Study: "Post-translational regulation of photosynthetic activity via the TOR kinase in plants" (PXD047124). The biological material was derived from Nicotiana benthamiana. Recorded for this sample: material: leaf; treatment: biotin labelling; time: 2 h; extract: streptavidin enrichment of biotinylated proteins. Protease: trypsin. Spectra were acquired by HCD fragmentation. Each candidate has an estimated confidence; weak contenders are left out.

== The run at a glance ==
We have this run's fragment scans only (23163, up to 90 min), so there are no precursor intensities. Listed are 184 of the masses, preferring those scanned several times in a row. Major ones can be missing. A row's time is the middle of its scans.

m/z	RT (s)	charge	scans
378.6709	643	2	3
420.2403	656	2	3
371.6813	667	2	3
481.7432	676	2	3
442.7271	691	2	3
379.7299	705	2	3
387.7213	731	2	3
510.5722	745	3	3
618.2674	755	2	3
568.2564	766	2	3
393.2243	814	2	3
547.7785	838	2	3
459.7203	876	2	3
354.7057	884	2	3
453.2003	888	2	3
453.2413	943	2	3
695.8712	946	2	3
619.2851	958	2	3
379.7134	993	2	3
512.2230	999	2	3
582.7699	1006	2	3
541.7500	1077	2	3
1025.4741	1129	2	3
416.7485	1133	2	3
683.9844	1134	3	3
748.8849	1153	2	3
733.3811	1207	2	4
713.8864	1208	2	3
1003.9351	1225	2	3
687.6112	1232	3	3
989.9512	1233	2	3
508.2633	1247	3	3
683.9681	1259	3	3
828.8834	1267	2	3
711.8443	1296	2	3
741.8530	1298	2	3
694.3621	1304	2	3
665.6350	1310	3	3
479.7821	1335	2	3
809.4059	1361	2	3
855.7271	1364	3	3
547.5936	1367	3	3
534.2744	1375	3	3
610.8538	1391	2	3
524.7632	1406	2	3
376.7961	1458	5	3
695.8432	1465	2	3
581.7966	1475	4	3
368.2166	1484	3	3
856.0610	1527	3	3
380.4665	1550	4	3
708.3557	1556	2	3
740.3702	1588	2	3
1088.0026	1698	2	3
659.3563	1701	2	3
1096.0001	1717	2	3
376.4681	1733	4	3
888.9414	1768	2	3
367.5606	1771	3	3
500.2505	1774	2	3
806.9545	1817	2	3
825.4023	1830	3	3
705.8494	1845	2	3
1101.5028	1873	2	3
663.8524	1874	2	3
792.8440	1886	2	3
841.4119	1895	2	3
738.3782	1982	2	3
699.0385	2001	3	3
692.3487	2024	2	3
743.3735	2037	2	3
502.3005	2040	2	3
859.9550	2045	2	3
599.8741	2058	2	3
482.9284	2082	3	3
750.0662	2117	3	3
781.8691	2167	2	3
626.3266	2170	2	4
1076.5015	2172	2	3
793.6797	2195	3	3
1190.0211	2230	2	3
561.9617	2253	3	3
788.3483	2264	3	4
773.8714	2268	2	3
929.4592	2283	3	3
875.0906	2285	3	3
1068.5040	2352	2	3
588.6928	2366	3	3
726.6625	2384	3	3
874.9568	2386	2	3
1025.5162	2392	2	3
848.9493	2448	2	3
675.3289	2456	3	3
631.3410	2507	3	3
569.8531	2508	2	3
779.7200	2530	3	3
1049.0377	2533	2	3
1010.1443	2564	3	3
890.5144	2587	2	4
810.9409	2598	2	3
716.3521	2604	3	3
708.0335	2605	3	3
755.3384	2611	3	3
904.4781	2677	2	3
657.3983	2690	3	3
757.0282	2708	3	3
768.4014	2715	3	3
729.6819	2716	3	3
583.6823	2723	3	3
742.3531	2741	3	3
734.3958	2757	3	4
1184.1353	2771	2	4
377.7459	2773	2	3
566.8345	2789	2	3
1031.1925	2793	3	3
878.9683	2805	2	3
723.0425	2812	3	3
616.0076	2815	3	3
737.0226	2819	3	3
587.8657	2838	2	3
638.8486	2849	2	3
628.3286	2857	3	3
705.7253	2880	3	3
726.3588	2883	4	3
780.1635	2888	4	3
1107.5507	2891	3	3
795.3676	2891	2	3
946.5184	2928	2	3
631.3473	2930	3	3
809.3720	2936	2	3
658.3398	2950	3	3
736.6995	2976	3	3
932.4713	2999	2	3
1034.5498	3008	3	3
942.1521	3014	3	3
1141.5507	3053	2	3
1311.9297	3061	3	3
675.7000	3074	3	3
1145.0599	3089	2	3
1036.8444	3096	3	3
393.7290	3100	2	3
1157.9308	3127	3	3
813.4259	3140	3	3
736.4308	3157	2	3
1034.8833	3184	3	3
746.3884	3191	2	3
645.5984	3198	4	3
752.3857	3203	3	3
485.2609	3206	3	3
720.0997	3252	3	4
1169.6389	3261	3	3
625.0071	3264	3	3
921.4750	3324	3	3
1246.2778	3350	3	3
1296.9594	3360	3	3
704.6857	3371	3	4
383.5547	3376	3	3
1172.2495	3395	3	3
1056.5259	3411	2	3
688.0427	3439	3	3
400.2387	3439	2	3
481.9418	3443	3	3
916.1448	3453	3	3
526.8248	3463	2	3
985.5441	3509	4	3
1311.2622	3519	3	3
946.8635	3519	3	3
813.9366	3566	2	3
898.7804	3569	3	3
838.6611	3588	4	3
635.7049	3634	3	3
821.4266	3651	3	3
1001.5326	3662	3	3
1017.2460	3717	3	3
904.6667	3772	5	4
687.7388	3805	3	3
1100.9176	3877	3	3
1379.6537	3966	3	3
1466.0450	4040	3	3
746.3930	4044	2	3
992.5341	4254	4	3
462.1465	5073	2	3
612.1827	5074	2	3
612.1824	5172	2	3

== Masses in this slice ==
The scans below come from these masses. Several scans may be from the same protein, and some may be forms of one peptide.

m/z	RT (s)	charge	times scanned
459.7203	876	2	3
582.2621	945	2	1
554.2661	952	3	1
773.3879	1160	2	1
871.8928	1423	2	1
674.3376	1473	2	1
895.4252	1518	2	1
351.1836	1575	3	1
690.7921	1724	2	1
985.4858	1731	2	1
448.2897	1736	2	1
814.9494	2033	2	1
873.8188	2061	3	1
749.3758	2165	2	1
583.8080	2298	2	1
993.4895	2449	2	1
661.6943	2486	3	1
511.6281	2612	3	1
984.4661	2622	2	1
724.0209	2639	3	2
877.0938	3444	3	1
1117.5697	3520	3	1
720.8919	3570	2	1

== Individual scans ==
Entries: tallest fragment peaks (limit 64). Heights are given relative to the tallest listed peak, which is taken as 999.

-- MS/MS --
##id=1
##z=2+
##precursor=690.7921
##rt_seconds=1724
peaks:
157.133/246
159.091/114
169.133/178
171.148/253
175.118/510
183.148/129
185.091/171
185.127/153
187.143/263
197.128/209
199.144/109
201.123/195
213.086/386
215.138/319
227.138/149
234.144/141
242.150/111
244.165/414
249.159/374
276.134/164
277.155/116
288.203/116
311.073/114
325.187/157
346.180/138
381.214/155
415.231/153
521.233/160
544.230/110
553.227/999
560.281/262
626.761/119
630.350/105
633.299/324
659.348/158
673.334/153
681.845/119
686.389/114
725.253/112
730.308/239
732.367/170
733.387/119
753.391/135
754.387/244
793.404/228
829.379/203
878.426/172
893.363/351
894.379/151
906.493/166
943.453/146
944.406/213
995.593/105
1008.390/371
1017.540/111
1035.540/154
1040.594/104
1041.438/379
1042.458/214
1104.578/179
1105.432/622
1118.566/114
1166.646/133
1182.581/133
Putative peptide: GAFPDYSM[+15.9949]DFSK - confident, 99%
Protein: Uncharacterized protein LOC107776325 isoform X1 (LOC107776325, A0A1S3YI29, Nicotiana tabacum)
Annotation: {"y2": 234.144, "y3": 381.214, "y6": 730.308, "y7": 893.363, "y8": 1008.390, "y9": 1105.432, "y9^2": 553.227, "y10^2": 626.761, "b3": 276.134, "y9-18^2": 544.230}

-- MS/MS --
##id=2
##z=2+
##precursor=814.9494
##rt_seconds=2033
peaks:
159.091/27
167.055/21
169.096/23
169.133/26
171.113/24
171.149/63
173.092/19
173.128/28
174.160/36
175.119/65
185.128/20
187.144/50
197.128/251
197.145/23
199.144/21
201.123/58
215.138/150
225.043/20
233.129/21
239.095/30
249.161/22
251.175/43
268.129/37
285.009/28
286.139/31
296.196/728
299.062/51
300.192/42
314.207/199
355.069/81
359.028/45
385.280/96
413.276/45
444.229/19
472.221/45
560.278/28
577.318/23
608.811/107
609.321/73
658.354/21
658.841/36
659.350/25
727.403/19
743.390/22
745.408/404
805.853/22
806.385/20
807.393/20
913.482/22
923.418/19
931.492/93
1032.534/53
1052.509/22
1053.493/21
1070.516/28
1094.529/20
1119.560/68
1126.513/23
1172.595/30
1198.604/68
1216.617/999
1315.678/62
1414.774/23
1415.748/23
Putative peptide: ITVVPSTWPASETLK - confident, 99%
Protein: Carbamoyl phosphate synthase small chain, chloroplastic (LOC104240792, A0A1U7Y409, Nicotiana sylvestris)
Annotation: {"y5": 577.318, "y7": 745.408, "y8": 931.492, "y9": 1032.534, "y10": 1119.560, "y10^2": 560.278, "y11": 1216.617, "y11^2": 608.811, "y12": 1315.678, "y12^2": 658.354, "y13": 1414.774, "b2": 215.138, "b3": 314.207, "b4": 413.276, "y7-18": 727.403, "y8-18": 913.482, "y11-18": 1198.604, "b2-18": 197.128, "b3-18": 296.196, "a2": 187.144, "a4": 385.280, "int PA": 169.096, "int VV-28": 171.149, "int TV-28": 173.128, "int VV": 199.144, "int TV": 201.123, "int PST-18": 268.129, "int PST": 286.139, "int TVV": 300.192, "int PSTW": 472.221, "immonium W": 159.091}

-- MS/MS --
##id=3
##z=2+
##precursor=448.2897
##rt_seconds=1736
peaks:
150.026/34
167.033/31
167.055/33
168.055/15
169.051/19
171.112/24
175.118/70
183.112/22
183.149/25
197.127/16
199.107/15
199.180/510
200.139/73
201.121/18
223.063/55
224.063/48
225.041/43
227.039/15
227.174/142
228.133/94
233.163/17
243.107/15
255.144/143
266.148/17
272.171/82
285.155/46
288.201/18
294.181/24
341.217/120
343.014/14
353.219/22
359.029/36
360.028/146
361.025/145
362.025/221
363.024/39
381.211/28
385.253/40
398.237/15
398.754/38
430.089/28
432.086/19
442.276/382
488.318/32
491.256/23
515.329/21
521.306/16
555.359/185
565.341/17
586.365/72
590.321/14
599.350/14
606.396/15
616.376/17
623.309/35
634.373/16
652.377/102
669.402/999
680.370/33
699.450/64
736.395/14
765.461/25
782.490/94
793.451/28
Putative peptide: LINLGLPR - confident, 99%
Protein: Large ribosomal subunit protein uL5c (LOC104230889, A0A1U7WU21, Nicotiana sylvestris)
Annotation: {"y1": 175.118, "y2": 272.171, "y3": 385.253, "y4": 442.276, "y5": 555.359, "y6": 669.402, "y7": 782.490, "b2": 227.174, "b3": 341.217, "y2-17": 255.144, "y6-17": 652.377, "y7-17": 765.461, "b6-18": 606.396, "a2": 199.180, "int LG": 171.112, "int IN-28": 200.139, "int IN": 228.133, "int NLG": 285.155, "int INLG": 398.237}

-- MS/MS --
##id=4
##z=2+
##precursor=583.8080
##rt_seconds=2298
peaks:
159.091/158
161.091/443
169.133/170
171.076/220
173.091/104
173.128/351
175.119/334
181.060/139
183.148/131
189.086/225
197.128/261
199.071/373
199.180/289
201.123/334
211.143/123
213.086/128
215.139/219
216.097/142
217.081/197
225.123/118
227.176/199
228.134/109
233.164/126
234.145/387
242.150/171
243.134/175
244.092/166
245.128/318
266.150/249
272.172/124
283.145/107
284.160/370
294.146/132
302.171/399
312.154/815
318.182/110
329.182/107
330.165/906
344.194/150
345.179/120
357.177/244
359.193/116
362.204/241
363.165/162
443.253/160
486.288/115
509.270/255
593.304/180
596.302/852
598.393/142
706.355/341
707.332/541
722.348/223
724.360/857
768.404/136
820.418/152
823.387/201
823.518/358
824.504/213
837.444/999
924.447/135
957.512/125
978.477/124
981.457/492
Putative peptide: [+42.0106]-SSLLQSFQSK - confident, 99%
Protein: Uncharacterized protein (LOC107789581, A0A1S3ZRB7, Nicotiana tabacum)
Annotation: {"y2": 234.145, "y3": 362.204, "y4": 509.270, "y5": 596.302, "y6": 724.360, "y7": 837.444, "b2": 217.081, "b3": 330.165, "b4": 443.253, "y3-18": 344.194, "y3-17": 345.179, "y6-18": 706.355, "y6-17": 707.332, "y7-17": 820.418, "b2-18": 199.071, "b3-18": 312.154, "a2": 189.086, "a3": 302.171, "int SL-28": 173.128, "int LL-28": 199.180, "int SL": 201.123, "int QS": 216.097, "int LL": 227.176, "int LQ": 242.150, "int LQS": 329.182, "int QSF": 363.165}

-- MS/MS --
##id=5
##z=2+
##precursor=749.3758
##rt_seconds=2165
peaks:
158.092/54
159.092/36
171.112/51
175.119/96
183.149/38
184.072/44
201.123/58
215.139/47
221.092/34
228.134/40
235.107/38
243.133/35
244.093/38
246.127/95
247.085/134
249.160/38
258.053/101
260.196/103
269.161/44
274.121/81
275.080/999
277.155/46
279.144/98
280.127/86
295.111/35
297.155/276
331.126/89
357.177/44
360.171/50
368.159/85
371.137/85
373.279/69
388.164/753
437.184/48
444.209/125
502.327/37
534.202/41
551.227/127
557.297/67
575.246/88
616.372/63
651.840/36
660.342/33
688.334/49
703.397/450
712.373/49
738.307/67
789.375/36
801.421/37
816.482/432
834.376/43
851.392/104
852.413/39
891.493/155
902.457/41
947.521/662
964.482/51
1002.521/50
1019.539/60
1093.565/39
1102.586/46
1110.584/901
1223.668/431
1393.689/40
Putative peptide: NC[+57.0215]LYMISNEIIK - confident, 99%
Protein: Large ribosomal subunit protein bL20c (rpl20, Q3C1K6, Nicotiana sylvestris)
Annotation: {"y2": 260.196, "y3": 373.279, "y4": 502.327, "y6": 703.397, "y7": 816.482, "y8": 947.521, "y9": 1110.584, "y10": 1223.668, "b2": 275.080, "b3": 388.164, "b4": 551.227, "y9-17": 1093.565, "b2-17": 258.053, "b3-17": 371.137, "b4-17": 534.202, "a2": 247.085, "a3": 360.171, "int IS": 201.123, "int EI-28": 215.139, "int EI": 243.133, "int NE": 244.093, "int C[+57.0215]L-28": 246.127, "int LY-28": 249.160, "int C[+57.0215]L": 274.121, "int LY": 277.155, "int YM": 295.111, "int SNE": 331.126, "int NEI": 357.177, "int C[+57.0215]LY": 437.184, "int ISNE": 444.209}

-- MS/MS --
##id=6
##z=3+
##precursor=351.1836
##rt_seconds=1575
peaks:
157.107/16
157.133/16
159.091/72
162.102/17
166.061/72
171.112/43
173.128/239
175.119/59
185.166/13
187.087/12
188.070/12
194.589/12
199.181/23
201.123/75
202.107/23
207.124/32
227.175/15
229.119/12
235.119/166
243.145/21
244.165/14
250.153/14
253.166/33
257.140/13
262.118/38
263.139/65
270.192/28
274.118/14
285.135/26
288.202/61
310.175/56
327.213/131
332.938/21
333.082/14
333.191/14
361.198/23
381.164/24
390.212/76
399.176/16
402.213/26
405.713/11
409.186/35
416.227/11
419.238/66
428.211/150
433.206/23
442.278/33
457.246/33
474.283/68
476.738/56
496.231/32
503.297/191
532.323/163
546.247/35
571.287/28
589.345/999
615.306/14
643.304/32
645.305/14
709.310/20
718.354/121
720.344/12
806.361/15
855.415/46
Putative peptide: VPHFNFYK - fairly confident, 90%
Protein: Thioredoxin-like protein CDSP32, chloroplastic (LOC104220822, A0A1U7VUN9, Nicotiana sylvestris)
Annotation: {"y2": 310.175, "y3": 457.246, "y4": 571.287, "y5": 718.354, "y6": 855.415, "y6^2": 428.211, "y7^2": 476.738}

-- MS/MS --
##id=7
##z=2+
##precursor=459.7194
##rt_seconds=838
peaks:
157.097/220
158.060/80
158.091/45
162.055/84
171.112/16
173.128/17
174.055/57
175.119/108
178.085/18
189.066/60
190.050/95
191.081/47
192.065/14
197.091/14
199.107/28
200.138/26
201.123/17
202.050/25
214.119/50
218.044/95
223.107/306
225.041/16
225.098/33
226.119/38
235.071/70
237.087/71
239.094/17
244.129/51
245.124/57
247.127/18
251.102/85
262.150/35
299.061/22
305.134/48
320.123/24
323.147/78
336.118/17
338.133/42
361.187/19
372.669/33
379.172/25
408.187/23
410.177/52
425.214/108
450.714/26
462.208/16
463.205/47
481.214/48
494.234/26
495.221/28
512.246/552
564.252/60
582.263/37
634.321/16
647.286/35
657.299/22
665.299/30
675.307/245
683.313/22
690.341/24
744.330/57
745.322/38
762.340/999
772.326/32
Putative peptide: GVSYSYSR - confident, 99%
Protein: Large ribosomal subunit protein bL20c (rpl20, Q3C1K6, Nicotiana sylvestris)
Annotation: {"y1": 175.119, "y2": 262.150, "y3": 425.214, "y4": 512.246, "y5": 675.307, "y6": 762.340, "b2": 157.097, "b3": 244.129, "y1-17": 158.091, "y2-17": 245.124, "y3-17": 408.187, "y4-18": 494.234, "y4-17": 495.221, "y6-17": 745.322, "y6-18^2": 372.669, "b3-18": 226.119, "precursor-18^2": 450.714, "int SY-28": 223.107, "int SY": 251.102, "int SYS-18": 320.123, "int SYS": 338.133}

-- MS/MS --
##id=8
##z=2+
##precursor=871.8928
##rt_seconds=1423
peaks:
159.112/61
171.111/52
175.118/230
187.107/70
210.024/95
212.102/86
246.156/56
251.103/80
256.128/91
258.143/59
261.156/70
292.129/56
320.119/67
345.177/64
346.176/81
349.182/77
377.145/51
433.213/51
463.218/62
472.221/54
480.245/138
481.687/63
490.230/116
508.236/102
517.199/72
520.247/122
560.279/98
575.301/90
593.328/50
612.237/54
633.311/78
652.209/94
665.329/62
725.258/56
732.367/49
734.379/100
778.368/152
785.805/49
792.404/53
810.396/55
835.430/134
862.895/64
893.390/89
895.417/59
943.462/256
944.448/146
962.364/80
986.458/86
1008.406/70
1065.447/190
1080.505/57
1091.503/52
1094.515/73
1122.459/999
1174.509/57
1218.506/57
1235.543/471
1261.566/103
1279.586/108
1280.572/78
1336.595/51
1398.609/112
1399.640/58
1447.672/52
Putative peptide: LGSSYLGGDDNSDLSSR - confident, 99%
Protein: Methyltransferase (LOC104216612, A0A1U7VRK9, Nicotiana sylvestris)
Annotation: {"y1": 175.118, "y3": 349.182, "y7": 778.368, "y8": 893.390, "y9": 1008.406, "y10": 1065.447, "y11": 1122.459, "y12": 1235.543, "y13": 1398.609, "b2": 171.111, "b3": 258.143, "b4": 345.177, "b5": 508.236, "y12-17": 1218.506, "b5-18": 490.230, "a5": 480.245, "precursor-18^2": 862.895, "int SY": 251.103}

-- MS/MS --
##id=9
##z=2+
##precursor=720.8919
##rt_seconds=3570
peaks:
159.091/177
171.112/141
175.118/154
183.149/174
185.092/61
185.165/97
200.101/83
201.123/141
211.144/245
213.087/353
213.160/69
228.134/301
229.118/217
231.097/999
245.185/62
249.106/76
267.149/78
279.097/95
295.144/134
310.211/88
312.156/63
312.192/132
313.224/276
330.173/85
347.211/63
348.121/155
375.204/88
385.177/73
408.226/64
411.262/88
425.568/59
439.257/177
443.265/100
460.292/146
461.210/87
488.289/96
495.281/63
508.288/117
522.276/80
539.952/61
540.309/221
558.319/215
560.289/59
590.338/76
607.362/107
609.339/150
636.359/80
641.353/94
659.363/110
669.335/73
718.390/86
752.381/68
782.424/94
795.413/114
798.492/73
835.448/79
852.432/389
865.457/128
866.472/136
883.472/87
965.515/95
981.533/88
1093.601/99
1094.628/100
Putative peptide: LGGIFFFTPLVET - confident, 99%
Protein: Nitrile-specifier protein 5-like (LOC104239929, A0A1U7Y167, Nicotiana sylvestris)
Annotation: {"y2": 249.106, "y5": 558.319, "y6": 659.363, "b2": 171.112, "b3": 228.134, "b5": 488.289, "b7": 782.424, "b8": 883.472, "b10": 1093.601, "y2-18": 231.097, "y5-18": 540.309, "y6-18": 641.353, "b8-18": 865.457, "a5": 460.292, "int PLV": 310.211, "int TPL": 312.192, "int GGIF": 375.204, "int IFF": 408.226, "int TPLV": 411.262, "int PLVE": 439.257}

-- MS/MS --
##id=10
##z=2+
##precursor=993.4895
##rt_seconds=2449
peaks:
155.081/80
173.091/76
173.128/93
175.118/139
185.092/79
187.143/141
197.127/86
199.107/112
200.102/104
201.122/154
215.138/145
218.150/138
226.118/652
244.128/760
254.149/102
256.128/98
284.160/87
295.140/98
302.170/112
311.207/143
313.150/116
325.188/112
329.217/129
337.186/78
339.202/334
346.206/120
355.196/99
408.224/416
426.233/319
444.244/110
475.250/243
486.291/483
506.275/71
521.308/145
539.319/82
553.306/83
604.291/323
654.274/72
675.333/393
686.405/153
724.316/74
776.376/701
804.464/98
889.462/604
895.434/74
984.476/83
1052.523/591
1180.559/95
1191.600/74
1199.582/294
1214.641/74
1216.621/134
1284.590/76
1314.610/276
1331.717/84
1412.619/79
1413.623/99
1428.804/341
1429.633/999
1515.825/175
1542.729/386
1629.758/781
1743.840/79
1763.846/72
Putative peptide: AATLSIDDFYLTAEEQAK - confident, 99%
Protein: D-glycerate 3-kinase, chloroplastic (LOC104239031, A0A1U7XQG9, Nicotiana sylvestris)
Annotation: {"y2": 218.150, "y3": 346.206, "y4": 475.250, "y5": 604.291, "y6": 675.333, "y7": 776.376, "y8": 889.462, "y9": 1052.523, "y10": 1199.582, "y11": 1314.610, "y12": 1429.633, "y13": 1542.729, "y14": 1629.758, "b3": 244.128, "b5": 444.244, "y2-17": 201.122, "y12-17": 1412.619, "b3-18": 226.118, "b4-18": 339.202, "b5-18": 426.233, "b6-18": 539.319, "precursor-18^2": 984.476, "int AT-18": 155.081, "int AT": 173.091, "int TL-28": 187.143, "int TL-18": 197.127, "int QA": 200.102, "int TL": 215.138, "int TLS-18": 284.160, "int TLS": 302.170, "y12-17 iso1": 1413.623}

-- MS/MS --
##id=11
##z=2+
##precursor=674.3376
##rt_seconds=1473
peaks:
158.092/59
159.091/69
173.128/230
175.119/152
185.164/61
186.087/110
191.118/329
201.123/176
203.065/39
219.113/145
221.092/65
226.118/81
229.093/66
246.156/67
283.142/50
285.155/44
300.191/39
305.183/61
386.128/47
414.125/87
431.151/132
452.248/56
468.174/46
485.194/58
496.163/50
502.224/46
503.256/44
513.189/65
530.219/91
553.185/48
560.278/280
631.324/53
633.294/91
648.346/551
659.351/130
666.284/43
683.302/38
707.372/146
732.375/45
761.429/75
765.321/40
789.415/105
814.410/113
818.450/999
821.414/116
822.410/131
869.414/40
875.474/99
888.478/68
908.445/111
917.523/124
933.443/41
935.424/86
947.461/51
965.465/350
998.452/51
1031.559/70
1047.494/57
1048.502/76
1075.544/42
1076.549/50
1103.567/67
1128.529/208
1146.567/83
Putative peptide: SDNNVGLPQTFR - confident, 99%
Protein: Uncharacterized protein (LOC107789581, A0A1S3ZRB7, Nicotiana tabacum)
Annotation: {"y1": 175.119, "y5": 648.346, "y6": 761.429, "y7": 818.450, "y8": 917.523, "y9": 1031.559, "b2": 203.065, "b4": 431.151, "b5": 530.219, "y1-17": 158.092, "y5-17": 631.324, "b4-17": 414.125, "b5-17": 513.189, "b7-17": 683.302, "a5": 502.224}

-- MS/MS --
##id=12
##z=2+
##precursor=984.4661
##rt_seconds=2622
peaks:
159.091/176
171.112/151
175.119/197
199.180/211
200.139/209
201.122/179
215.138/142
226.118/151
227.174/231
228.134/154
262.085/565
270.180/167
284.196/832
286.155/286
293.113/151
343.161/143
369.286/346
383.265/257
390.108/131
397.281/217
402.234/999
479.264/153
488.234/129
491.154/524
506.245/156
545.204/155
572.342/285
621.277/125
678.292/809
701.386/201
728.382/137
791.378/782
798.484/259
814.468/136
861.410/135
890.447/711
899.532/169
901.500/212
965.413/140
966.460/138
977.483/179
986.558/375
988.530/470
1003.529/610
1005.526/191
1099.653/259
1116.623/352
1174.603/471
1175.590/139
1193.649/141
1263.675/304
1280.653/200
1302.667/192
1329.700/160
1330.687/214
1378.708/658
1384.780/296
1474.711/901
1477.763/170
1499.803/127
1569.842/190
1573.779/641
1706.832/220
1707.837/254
Putative peptide: TC[+57.0215]NDVDFLLVIGDETEK - confident, 99%
Protein: Thioredoxin-like protein CDSP32, chloroplastic (LOC104220822, A0A1U7VUN9, Nicotiana sylvestris)
Annotation: {"y4": 506.245, "y5": 621.277, "y6": 678.292, "y7": 791.378, "y8": 890.447, "y9": 1003.529, "y10": 1116.623, "y11": 1263.675, "y12": 1378.708, "y13": 1477.763, "y15": 1706.832, "b2": 262.085, "b4": 491.154, "b8": 965.413, "y4-18": 488.234, "int VIG": 270.180, "int LVIG": 383.265, "int C[+57.0215]ND": 390.108, "y15 iso1": 1707.837}

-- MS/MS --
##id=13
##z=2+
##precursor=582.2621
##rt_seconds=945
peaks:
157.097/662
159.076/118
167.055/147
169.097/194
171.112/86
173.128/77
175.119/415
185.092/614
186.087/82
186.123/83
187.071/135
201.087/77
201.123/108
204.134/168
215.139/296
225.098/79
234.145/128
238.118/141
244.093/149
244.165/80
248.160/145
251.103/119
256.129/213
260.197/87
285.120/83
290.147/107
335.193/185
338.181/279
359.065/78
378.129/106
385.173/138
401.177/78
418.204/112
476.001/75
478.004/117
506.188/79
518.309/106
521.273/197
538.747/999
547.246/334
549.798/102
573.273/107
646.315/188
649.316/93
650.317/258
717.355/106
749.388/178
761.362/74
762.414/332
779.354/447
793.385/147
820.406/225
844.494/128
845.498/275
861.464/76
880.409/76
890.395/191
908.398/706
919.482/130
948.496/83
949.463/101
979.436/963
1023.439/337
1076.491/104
Putative peptide: SPAEEEWSTK - confident, 99%
Protein: Rhodanese-like domain-containing protein 14, chloroplastic (LOC104225852, A0A1U7WMZ5, Nicotiana sylvestris)
Annotation: {"y2": 248.160, "y3": 335.193, "y4": 521.273, "y5": 650.317, "y6": 779.354, "y7": 908.398, "y8": 979.436, "y9": 1076.491, "y9^2": 538.747, "b2": 185.092, "b3": 256.129, "b4": 385.173, "y7-18": 890.395, "b3-18": 238.118, "a2": 157.097, "int PA": 169.097, "int AE": 201.087}

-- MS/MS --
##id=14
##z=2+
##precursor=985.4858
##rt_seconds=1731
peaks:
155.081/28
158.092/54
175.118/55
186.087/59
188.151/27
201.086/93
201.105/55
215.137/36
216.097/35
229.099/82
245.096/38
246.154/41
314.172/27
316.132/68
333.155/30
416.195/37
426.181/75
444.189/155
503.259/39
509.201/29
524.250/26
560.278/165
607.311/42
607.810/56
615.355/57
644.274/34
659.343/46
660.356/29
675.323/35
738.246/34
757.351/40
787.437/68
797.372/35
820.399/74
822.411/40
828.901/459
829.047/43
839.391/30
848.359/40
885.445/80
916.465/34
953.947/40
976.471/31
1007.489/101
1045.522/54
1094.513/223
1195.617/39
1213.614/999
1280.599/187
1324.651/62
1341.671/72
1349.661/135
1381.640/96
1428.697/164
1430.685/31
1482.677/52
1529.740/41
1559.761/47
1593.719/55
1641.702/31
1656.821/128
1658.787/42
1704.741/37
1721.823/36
Putative peptide: EALPMSQPAEETAGGGLGVR - confident, 99%
Protein: Uncharacterized protein (LOC107789581, A0A1S3ZRB7, Nicotiana tabacum)
Annotation: {"y1": 175.118, "y7": 615.355, "y9": 787.437, "y11": 1045.522, "y13": 1213.614, "y13^2": 607.311, "y14": 1341.671, "y15": 1428.697, "y17^2": 828.901, "y18^2": 885.445, "b2": 201.086, "b3": 314.172, "b7": 757.351, "y1-17": 158.092, "y14-17": 1324.651, "b5-18": 524.250, "precursor-18^2": 976.471, "int AGG": 186.087, "int PM-28": 201.105, "int SQ": 216.097, "int PM": 229.099, "int PMS": 316.132, "int PMSQ": 444.189, "y13^2 iso1": 607.810}

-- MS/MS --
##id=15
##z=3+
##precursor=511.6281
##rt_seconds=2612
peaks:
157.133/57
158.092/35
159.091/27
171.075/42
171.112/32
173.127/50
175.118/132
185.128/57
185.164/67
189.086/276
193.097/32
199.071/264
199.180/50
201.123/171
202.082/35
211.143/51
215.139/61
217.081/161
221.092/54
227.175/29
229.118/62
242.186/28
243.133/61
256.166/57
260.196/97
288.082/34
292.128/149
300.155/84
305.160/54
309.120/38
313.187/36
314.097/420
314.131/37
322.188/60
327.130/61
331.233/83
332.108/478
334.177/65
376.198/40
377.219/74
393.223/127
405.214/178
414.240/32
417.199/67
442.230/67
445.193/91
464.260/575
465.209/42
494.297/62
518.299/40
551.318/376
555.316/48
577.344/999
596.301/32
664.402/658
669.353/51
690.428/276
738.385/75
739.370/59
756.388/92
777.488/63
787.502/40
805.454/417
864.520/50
Putative peptide: AALEGLNSIIGYAIK - confident, 99%
Protein: diaminopimelate decarboxylase (LOC104226168, A0A1U7WQ51, Nicotiana sylvestris)
Annotation: {"y2": 260.196, "y3": 331.233, "y4": 494.297, "y5": 551.318, "y6": 664.402, "y7": 777.488, "y8": 864.520, "b3": 256.166, "b5": 442.230, "b6": 555.316, "b7": 669.353, "b8": 756.388, "y2-18": 242.186, "b8-18": 738.385, "b8-17": 739.370, "int GYA": 292.128, "int LEG": 300.155, "int IGY": 334.177, "int IGYA": 405.214}
Likely interfering peptide: DTDILAAFR, 2+, precursor 511.27. Ions: y1 175.118, b2 217.081, y2 322.188, b3 332.108, y3 393.223, b4 445.193, y4 464.260, y5 577.344, y6 690.428, y7 805.454

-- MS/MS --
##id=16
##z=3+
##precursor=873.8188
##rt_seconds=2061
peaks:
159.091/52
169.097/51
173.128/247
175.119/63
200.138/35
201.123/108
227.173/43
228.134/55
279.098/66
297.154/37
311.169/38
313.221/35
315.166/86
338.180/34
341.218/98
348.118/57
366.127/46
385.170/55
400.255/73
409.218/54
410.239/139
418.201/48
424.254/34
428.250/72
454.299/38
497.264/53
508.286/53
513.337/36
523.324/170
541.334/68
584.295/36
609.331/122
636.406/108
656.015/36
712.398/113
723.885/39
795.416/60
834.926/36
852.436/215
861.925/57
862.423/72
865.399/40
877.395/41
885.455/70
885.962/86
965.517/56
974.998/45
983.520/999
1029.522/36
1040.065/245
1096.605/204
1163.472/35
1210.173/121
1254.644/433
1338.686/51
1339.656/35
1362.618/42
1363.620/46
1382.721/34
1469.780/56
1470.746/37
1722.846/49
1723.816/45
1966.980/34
Putative peptide: TVGGILLPVTAQSKPQGGEVVAVGEGR - confident, 99%
Protein: 20 kDa chaperonin, chloroplastic (LOC104239006, A0A1U7XY18, Nicotiana sylvestris)
Annotation: {"y1": 175.119, "y4": 418.201, "y11": 1029.522, "y13": 1254.644, "y14": 1382.721, "y15": 1469.780, "y17^2": 834.926, "y18^2": 885.455, "y20^2": 983.520, "y21^2": 1040.065, "y22^2": 1096.605, "y25^2": 1210.173, "b2": 201.123, "b4": 315.166, "b5": 428.250, "b6": 541.334, "y20-17^2": 974.998, "b4-18": 297.154, "b5-18": 410.239, "b6-18": 523.324, "b7-18": 636.406, "a2": 173.128, "a5": 400.255, "a6": 513.337, "int IL": 227.173, "int GGI": 228.134, "int GGIL": 341.218, "y18^2 iso1": 885.962}

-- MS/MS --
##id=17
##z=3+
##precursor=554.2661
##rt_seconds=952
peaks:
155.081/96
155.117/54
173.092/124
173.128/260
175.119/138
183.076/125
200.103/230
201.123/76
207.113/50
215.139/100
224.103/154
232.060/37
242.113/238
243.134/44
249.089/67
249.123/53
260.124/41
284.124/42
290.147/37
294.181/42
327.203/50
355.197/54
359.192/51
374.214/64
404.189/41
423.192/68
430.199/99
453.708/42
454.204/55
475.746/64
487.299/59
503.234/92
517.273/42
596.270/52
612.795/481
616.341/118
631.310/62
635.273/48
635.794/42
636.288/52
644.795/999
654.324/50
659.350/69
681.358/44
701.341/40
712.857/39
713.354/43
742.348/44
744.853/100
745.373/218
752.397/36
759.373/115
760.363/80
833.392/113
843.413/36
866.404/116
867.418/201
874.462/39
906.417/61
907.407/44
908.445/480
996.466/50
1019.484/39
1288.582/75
Putative peptide: ATSIPADDRVPDM[+15.9949]EK - confident, 99%
Protein: Cytochrome b6-f complex iron-sulfur subunit 1, chloroplastic (petC1, P30361, Nicotiana tabacum) (or a close relative)
Annotation: {"y3": 423.192, "y5": 635.273, "y8^2": 503.234, "y10^2": 596.270, "y11": 1288.582, "y11^2": 644.795, "y12^2": 701.341, "y13^2": 744.853, "b2": 173.092, "b3": 260.124, "y3-64": 359.192, "y11-64^2": 612.795, "y11-18^2": 635.794, "y11-17^2": 636.288, "y13-64^2": 712.857, "b2-18": 155.081, "b3-18": 242.113, "b4-18": 355.197, "int PAD": 284.124, "int PADDRV": 654.324, "y13-64^2 iso1": 713.354}

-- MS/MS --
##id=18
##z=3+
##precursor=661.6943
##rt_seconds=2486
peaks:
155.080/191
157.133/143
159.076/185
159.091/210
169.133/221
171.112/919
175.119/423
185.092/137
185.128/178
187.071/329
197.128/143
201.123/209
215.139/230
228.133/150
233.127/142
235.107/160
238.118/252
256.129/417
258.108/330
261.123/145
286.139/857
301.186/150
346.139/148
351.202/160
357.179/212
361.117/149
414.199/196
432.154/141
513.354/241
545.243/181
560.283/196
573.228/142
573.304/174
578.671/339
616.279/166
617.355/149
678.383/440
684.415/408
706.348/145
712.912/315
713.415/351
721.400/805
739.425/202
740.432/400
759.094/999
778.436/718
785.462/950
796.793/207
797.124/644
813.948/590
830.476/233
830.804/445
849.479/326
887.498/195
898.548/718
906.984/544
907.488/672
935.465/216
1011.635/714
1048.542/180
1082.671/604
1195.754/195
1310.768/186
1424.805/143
Putative peptide: GLDAAMNDLALITGQRPVK - confident, 99%
Protein: Large ribosomal subunit protein uL5c (LOC104230889, A0A1U7WU21, Nicotiana sylvestris)
Annotation: {"y6": 684.415, "y7": 785.462, "y8": 898.548, "y9": 1011.635, "y10": 1082.671, "y11": 1195.754, "y12": 1310.768, "y13": 1424.805, "y13^2": 712.912, "y14^2": 778.436, "y15^2": 813.948, "y16^2": 849.479, "y17^2": 906.984, "b2": 171.112, "b3": 286.139, "b4": 357.179, "int DAA": 258.108, "int MND": 361.117, "int NDLA": 414.199, "int AMND": 432.154, "y13^2 iso1": 713.415, "y17^2 iso1": 907.488}

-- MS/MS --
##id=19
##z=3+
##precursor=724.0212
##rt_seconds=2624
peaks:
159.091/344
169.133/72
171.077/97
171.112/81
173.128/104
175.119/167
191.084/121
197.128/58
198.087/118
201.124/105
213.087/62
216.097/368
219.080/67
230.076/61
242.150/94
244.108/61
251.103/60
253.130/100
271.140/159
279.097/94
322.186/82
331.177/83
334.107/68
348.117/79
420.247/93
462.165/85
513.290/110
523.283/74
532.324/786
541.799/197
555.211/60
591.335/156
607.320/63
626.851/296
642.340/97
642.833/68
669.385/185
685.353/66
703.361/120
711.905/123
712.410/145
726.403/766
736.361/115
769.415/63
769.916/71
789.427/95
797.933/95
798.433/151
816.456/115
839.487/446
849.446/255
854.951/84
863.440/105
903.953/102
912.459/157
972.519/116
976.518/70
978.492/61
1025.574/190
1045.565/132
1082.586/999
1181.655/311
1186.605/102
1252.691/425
Putative peptide: AGSMDNGDGIAVGWLGHPIFR - confident, 99%
Protein: Photosystem II CP47 reaction center protein (psbB, Q3C1K3, Nicotiana sylvestris)
Annotation: {"y1": 175.119, "y2": 322.186, "y4": 532.324, "y5": 669.385, "y6": 726.403, "y7": 839.487, "y7^2": 420.247, "y8": 1025.574, "y8^2": 513.290, "y9": 1082.586, "y9^2": 541.799, "y10": 1181.655, "y10^2": 591.335, "y11": 1252.691, "y11^2": 626.851, "y13^2": 711.905, "y14^2": 769.415, "y15^2": 797.933, "y16^2": 854.951, "y17^2": 912.459, "b3": 216.097, "b5": 462.165, "y17-17^2": 903.953, "b3-18": 198.087, "int GI": 171.112, "int SM-28": 191.084, "int SM": 219.080, "int DN": 230.076, "int GIA": 242.150, "int GW": 244.108, "int SMD": 334.107, "immonium W": 159.091, "y13^2 iso1": 712.410, "y14^2 iso1": 769.916, "y15^2 iso1": 798.433}

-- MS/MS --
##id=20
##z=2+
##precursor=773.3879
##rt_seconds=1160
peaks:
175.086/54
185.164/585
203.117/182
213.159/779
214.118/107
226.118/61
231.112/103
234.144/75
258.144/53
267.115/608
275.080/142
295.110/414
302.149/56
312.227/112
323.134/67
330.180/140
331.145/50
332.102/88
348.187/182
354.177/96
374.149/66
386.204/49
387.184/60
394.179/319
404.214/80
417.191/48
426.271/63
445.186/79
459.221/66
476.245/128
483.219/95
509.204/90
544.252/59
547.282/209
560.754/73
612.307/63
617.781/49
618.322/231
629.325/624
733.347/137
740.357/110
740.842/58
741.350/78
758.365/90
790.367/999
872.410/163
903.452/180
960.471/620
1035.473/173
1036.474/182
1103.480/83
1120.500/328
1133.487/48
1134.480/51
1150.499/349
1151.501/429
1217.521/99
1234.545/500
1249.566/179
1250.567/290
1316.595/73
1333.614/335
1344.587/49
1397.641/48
Putative peptide: IVVNC[+57.0215]GIGDAAQNSK - confident, 99%
Protein: Large ribosomal subunit protein uL5c (LOC104230889, A0A1U7WU21, Nicotiana sylvestris)
Annotation: {"y2": 234.144, "y3": 348.187, "y4": 476.245, "y5": 547.282, "y6": 618.322, "y7": 733.347, "y8": 790.367, "y9": 903.452, "y10": 960.471, "y11": 1120.500, "y11^2": 560.754, "y12": 1234.545, "y12^2": 617.781, "y13": 1333.614, "b2": 213.159, "b3": 312.227, "b4": 426.271, "y3-18": 330.180, "y4-17": 459.221, "y11-17": 1103.480, "y12-17": 1217.521, "y13-17": 1316.595, "a2": 185.164, "int VN": 214.118, "int NC[+57.0215]": 275.080, "int C[+57.0215]GI": 331.145, "int NC[+57.0215]G": 332.102, "int VNC[+57.0215]": 374.149, "int NC[+57.0215]GI": 445.186}
Likely interfering peptide: M[+15.9949]FVDYNEPQQEK, 2+, precursor 772.34. Ions: b2 295.110, b3 394.179, y3 404.214, b4 509.204, y5 629.325, y6 758.365, y7 872.410, y8 1035.473, y9 1150.499, y10 1249.566

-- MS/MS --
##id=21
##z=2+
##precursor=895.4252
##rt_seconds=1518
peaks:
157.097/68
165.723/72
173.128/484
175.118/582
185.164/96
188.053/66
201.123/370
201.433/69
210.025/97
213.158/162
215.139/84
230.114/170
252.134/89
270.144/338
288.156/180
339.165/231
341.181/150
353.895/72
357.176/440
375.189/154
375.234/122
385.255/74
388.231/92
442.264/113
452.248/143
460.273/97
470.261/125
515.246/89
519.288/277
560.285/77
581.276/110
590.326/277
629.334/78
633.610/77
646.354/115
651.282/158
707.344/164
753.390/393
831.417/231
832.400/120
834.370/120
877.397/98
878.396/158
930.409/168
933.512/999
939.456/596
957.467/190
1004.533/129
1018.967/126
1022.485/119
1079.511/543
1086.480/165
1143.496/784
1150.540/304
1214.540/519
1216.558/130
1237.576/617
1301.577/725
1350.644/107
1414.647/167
Putative peptide: SLSSLSAGM[+15.9949]GEYAGSSIR as its M+1 isotope - confident, 99%
Protein: Uncharacterized protein (LOC107789581, A0A1S3ZRB7, Nicotiana tabacum)
Annotation: {"y1": 175.118, "y3": 375.234, "y5": 519.288, "y6": 590.326, "y7": 753.390, "y9": 939.456, "y10": 1086.480, "y11": 1143.496, "y12": 1214.540, "y13": 1301.577, "y13^2": 651.282, "y14": 1414.647, "b2": 201.123, "b3": 288.156, "b4": 375.189, "y10-64": 1022.485, "y11-64": 1079.511, "y12-64": 1150.540, "y13-64": 1237.576, "b3-18": 270.144, "b4-18": 357.176, "b5-18": 470.261, "b9-18": 832.400, "a2": 173.128}

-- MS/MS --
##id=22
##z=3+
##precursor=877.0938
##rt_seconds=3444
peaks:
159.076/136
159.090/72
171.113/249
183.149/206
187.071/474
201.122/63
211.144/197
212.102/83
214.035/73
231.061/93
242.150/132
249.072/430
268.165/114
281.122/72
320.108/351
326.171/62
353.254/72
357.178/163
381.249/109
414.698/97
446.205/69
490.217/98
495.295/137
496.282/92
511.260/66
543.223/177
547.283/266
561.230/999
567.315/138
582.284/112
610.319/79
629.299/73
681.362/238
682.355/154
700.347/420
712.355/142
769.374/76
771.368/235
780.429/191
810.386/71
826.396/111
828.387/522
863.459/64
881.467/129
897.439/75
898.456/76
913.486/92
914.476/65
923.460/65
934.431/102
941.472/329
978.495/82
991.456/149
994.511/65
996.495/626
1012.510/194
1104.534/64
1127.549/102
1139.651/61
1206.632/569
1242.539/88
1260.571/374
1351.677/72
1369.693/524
Putative peptide: VAGGPLGEVTDPLYPGGSFDPLGLADD - fairly confident, 90%
Protein: Chlorophyll a-b binding protein 7, chloroplastic (CAB7, P27491, Nicotiana tabacum)
Annotation: {"y2": 249.072, "y3": 320.108, "y5": 490.217, "y7": 700.347, "y13": 1260.571, "b2": 171.113, "b6": 495.295, "b8": 681.362, "b9": 780.429, "b10": 881.467, "b11": 996.495, "b13": 1206.632, "b14": 1369.693, "y2-18": 231.061, "b10-18": 863.459, "b11-18": 978.495, "b14-18": 1351.677, "int GE-28": 159.076, "int PL-28": 183.149, "int GE": 187.071, "int VT": 201.122, "int PL": 211.144, "int GGP": 212.102, "int GLA": 242.150, "int GPL": 268.165, "int DPL": 326.171, "int GLAD": 357.178, "int PLGL": 381.249, "int PGGSF": 446.205, "int PGGSFD": 561.230, "int PLGLAD": 567.315}

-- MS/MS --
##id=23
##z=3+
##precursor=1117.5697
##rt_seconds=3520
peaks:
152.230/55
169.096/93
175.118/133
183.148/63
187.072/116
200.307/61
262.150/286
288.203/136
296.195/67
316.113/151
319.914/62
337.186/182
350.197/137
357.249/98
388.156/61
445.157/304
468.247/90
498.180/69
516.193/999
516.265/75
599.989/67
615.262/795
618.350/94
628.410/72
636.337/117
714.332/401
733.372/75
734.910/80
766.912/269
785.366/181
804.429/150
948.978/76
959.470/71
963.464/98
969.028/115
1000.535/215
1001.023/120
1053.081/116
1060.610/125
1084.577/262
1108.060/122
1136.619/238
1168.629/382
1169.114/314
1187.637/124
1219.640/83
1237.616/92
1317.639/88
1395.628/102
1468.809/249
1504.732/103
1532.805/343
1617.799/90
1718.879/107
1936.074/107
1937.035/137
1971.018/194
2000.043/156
Putative peptide: [+42.0106]-SGEEAVVAETPAPAPALGEPM[+15.9949]DIM[+15.9949]TALQLVLR - confident, 99%
Protein: a variant or close relative of 40S ribosomal protein S12 (LOC104222119, A0A1U7WAC5, Nicotiana sylvestris)
Annotation: {"y1": 175.118, "y2": 288.203, "y5": 628.410, "y9": 1060.610, "y13": 1532.805, "y13^2": 766.912, "y15": 1718.879, "y18": 2000.043, "y18^2": 1000.535, "y20^2": 1084.577, "y22^2": 1168.629, "b2": 187.072, "b3": 316.113, "b4": 445.157, "b5": 516.193, "b6": 615.262, "b7": 714.332, "b8": 785.366, "y13-64": 1468.809, "y13-64^2": 734.910, "y22-64^2": 1136.619, "b5-18": 498.180, "int PA": 169.096, "int PAPA": 337.186, "int PALGE": 468.247}

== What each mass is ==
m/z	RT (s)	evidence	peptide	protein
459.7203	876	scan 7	GVSYSYSR	rpl20
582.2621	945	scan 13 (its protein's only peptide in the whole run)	SPAEEEWSTK	Rhodanese-like domain-containing protein 14, chloroplastic (A0A1U7WMZ5) (rests on one peptide)
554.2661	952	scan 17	ATSIPADDRVPDM[+15.9949]EK	petC1 (or a close relative)
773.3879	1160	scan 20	IVVNC[+57.0215]GIGDAAQNSK	Large ribosomal subunit protein uL5c (A0A1U7WU21)
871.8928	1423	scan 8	LGSSYLGGDDNSDLSSR	Methyltransferase (A0A1U7VRK9)
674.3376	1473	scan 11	SDNNVGLPQTFR	Uncharacterized protein (A0A1S3ZRB7)
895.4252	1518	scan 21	SLSSLSAGM[+15.9949]GEYAGSSIR as its M+1 isotope	Uncharacterized protein (A0A1S3ZRB7)
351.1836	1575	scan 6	VPHFNFYK	Thioredoxin-like protein CDSP32, chloroplastic (A0A1U7VUN9)
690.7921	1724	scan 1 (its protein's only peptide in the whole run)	GAFPDYSM[+15.9949]DFSK	Uncharacterized protein LOC107776325 isoform X1 (A0A1S3YI29) (rests on one peptide)
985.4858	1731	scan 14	EALPMSQPAEETAGGGLGVR	Uncharacterized protein (A0A1S3ZRB7)
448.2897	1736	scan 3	LINLGLPR	Large ribosomal subunit protein uL5c (A0A1U7WU21)
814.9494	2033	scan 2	ITVVPSTWPASETLK	Carbamoyl phosphate synthase small chain, chloroplastic (A0A1U7Y409)
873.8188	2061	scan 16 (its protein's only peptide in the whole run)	TVGGILLPVTAQSKPQGGEVVAVGEGR	20 kDa chaperonin, chloroplastic (A0A1U7XY18) (rests on one peptide)
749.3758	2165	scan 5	NC[+57.0215]LYMISNEIIK	rpl20
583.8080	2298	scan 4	[+42.0106]-SSLLQSFQSK	Uncharacterized protein (A0A1S3ZRB7)
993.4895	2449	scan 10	AATLSIDDFYLTAEEQAK	D-glycerate 3-kinase, chloroplastic (A0A1U7XQG9)
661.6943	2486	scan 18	GLDAAMNDLALITGQRPVK	Large ribosomal subunit protein uL5c (A0A1U7WU21)
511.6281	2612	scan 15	AALEGLNSIIGYAIK	diaminopimelate decarboxylase (A0A1U7WQ51)
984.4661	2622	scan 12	TC[+57.0215]NDVDFLLVIGDETEK	Thioredoxin-like protein CDSP32, chloroplastic (A0A1U7VUN9)
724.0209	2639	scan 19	AGSMDNGDGIAVGWLGHPIFR	psbB
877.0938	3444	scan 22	VAGGPLGEVTDPLYPGGSFDPLGLADD	CAB7
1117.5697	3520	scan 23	[+42.0106]-SGEEAVVAETPAPAPALGEPM[+15.9949]DIM[+15.9949]TALQLVLR	a variant or close relative of 40S ribosomal protein S12 (A0A1U7WAC5)
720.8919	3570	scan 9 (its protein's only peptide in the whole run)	LGGIFFFTPLVET	Nitrile-specifier protein 5-like (A0A1U7Y167) (rests on one peptide)

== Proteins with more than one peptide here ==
- Scans 3, 18 and 20: 3 peptides of Large ribosomal subunit protein uL5c (LOC104230889, A0A1U7WU21, Nicotiana sylvestris). These scans cover residues 93-126 and 162-169 of its 267 residues.
- Scans 4, 11, 14 and 21: 4 peptides of Uncharacterized protein (LOC107789581, A0A1S3ZRB7, Nicotiana tabacum). These scans cover residues 2-31, 74-91 and 147-158 of its 176 residues.
- Scans 5 and 7: 2 peptides of Large ribosomal subunit protein bL20c (rpl20, Q3C1K6, Nicotiana sylvestris). These scans cover residues 73-80 and 106-117 of its 128 residues.
- Scans 6 and 12: 2 peptides of Thioredoxin-like protein CDSP32, chloroplastic (LOC104220822, A0A1U7VUN9, Nicotiana sylvestris). These scans cover residues 114-130 and 143-150 of its 295 residues.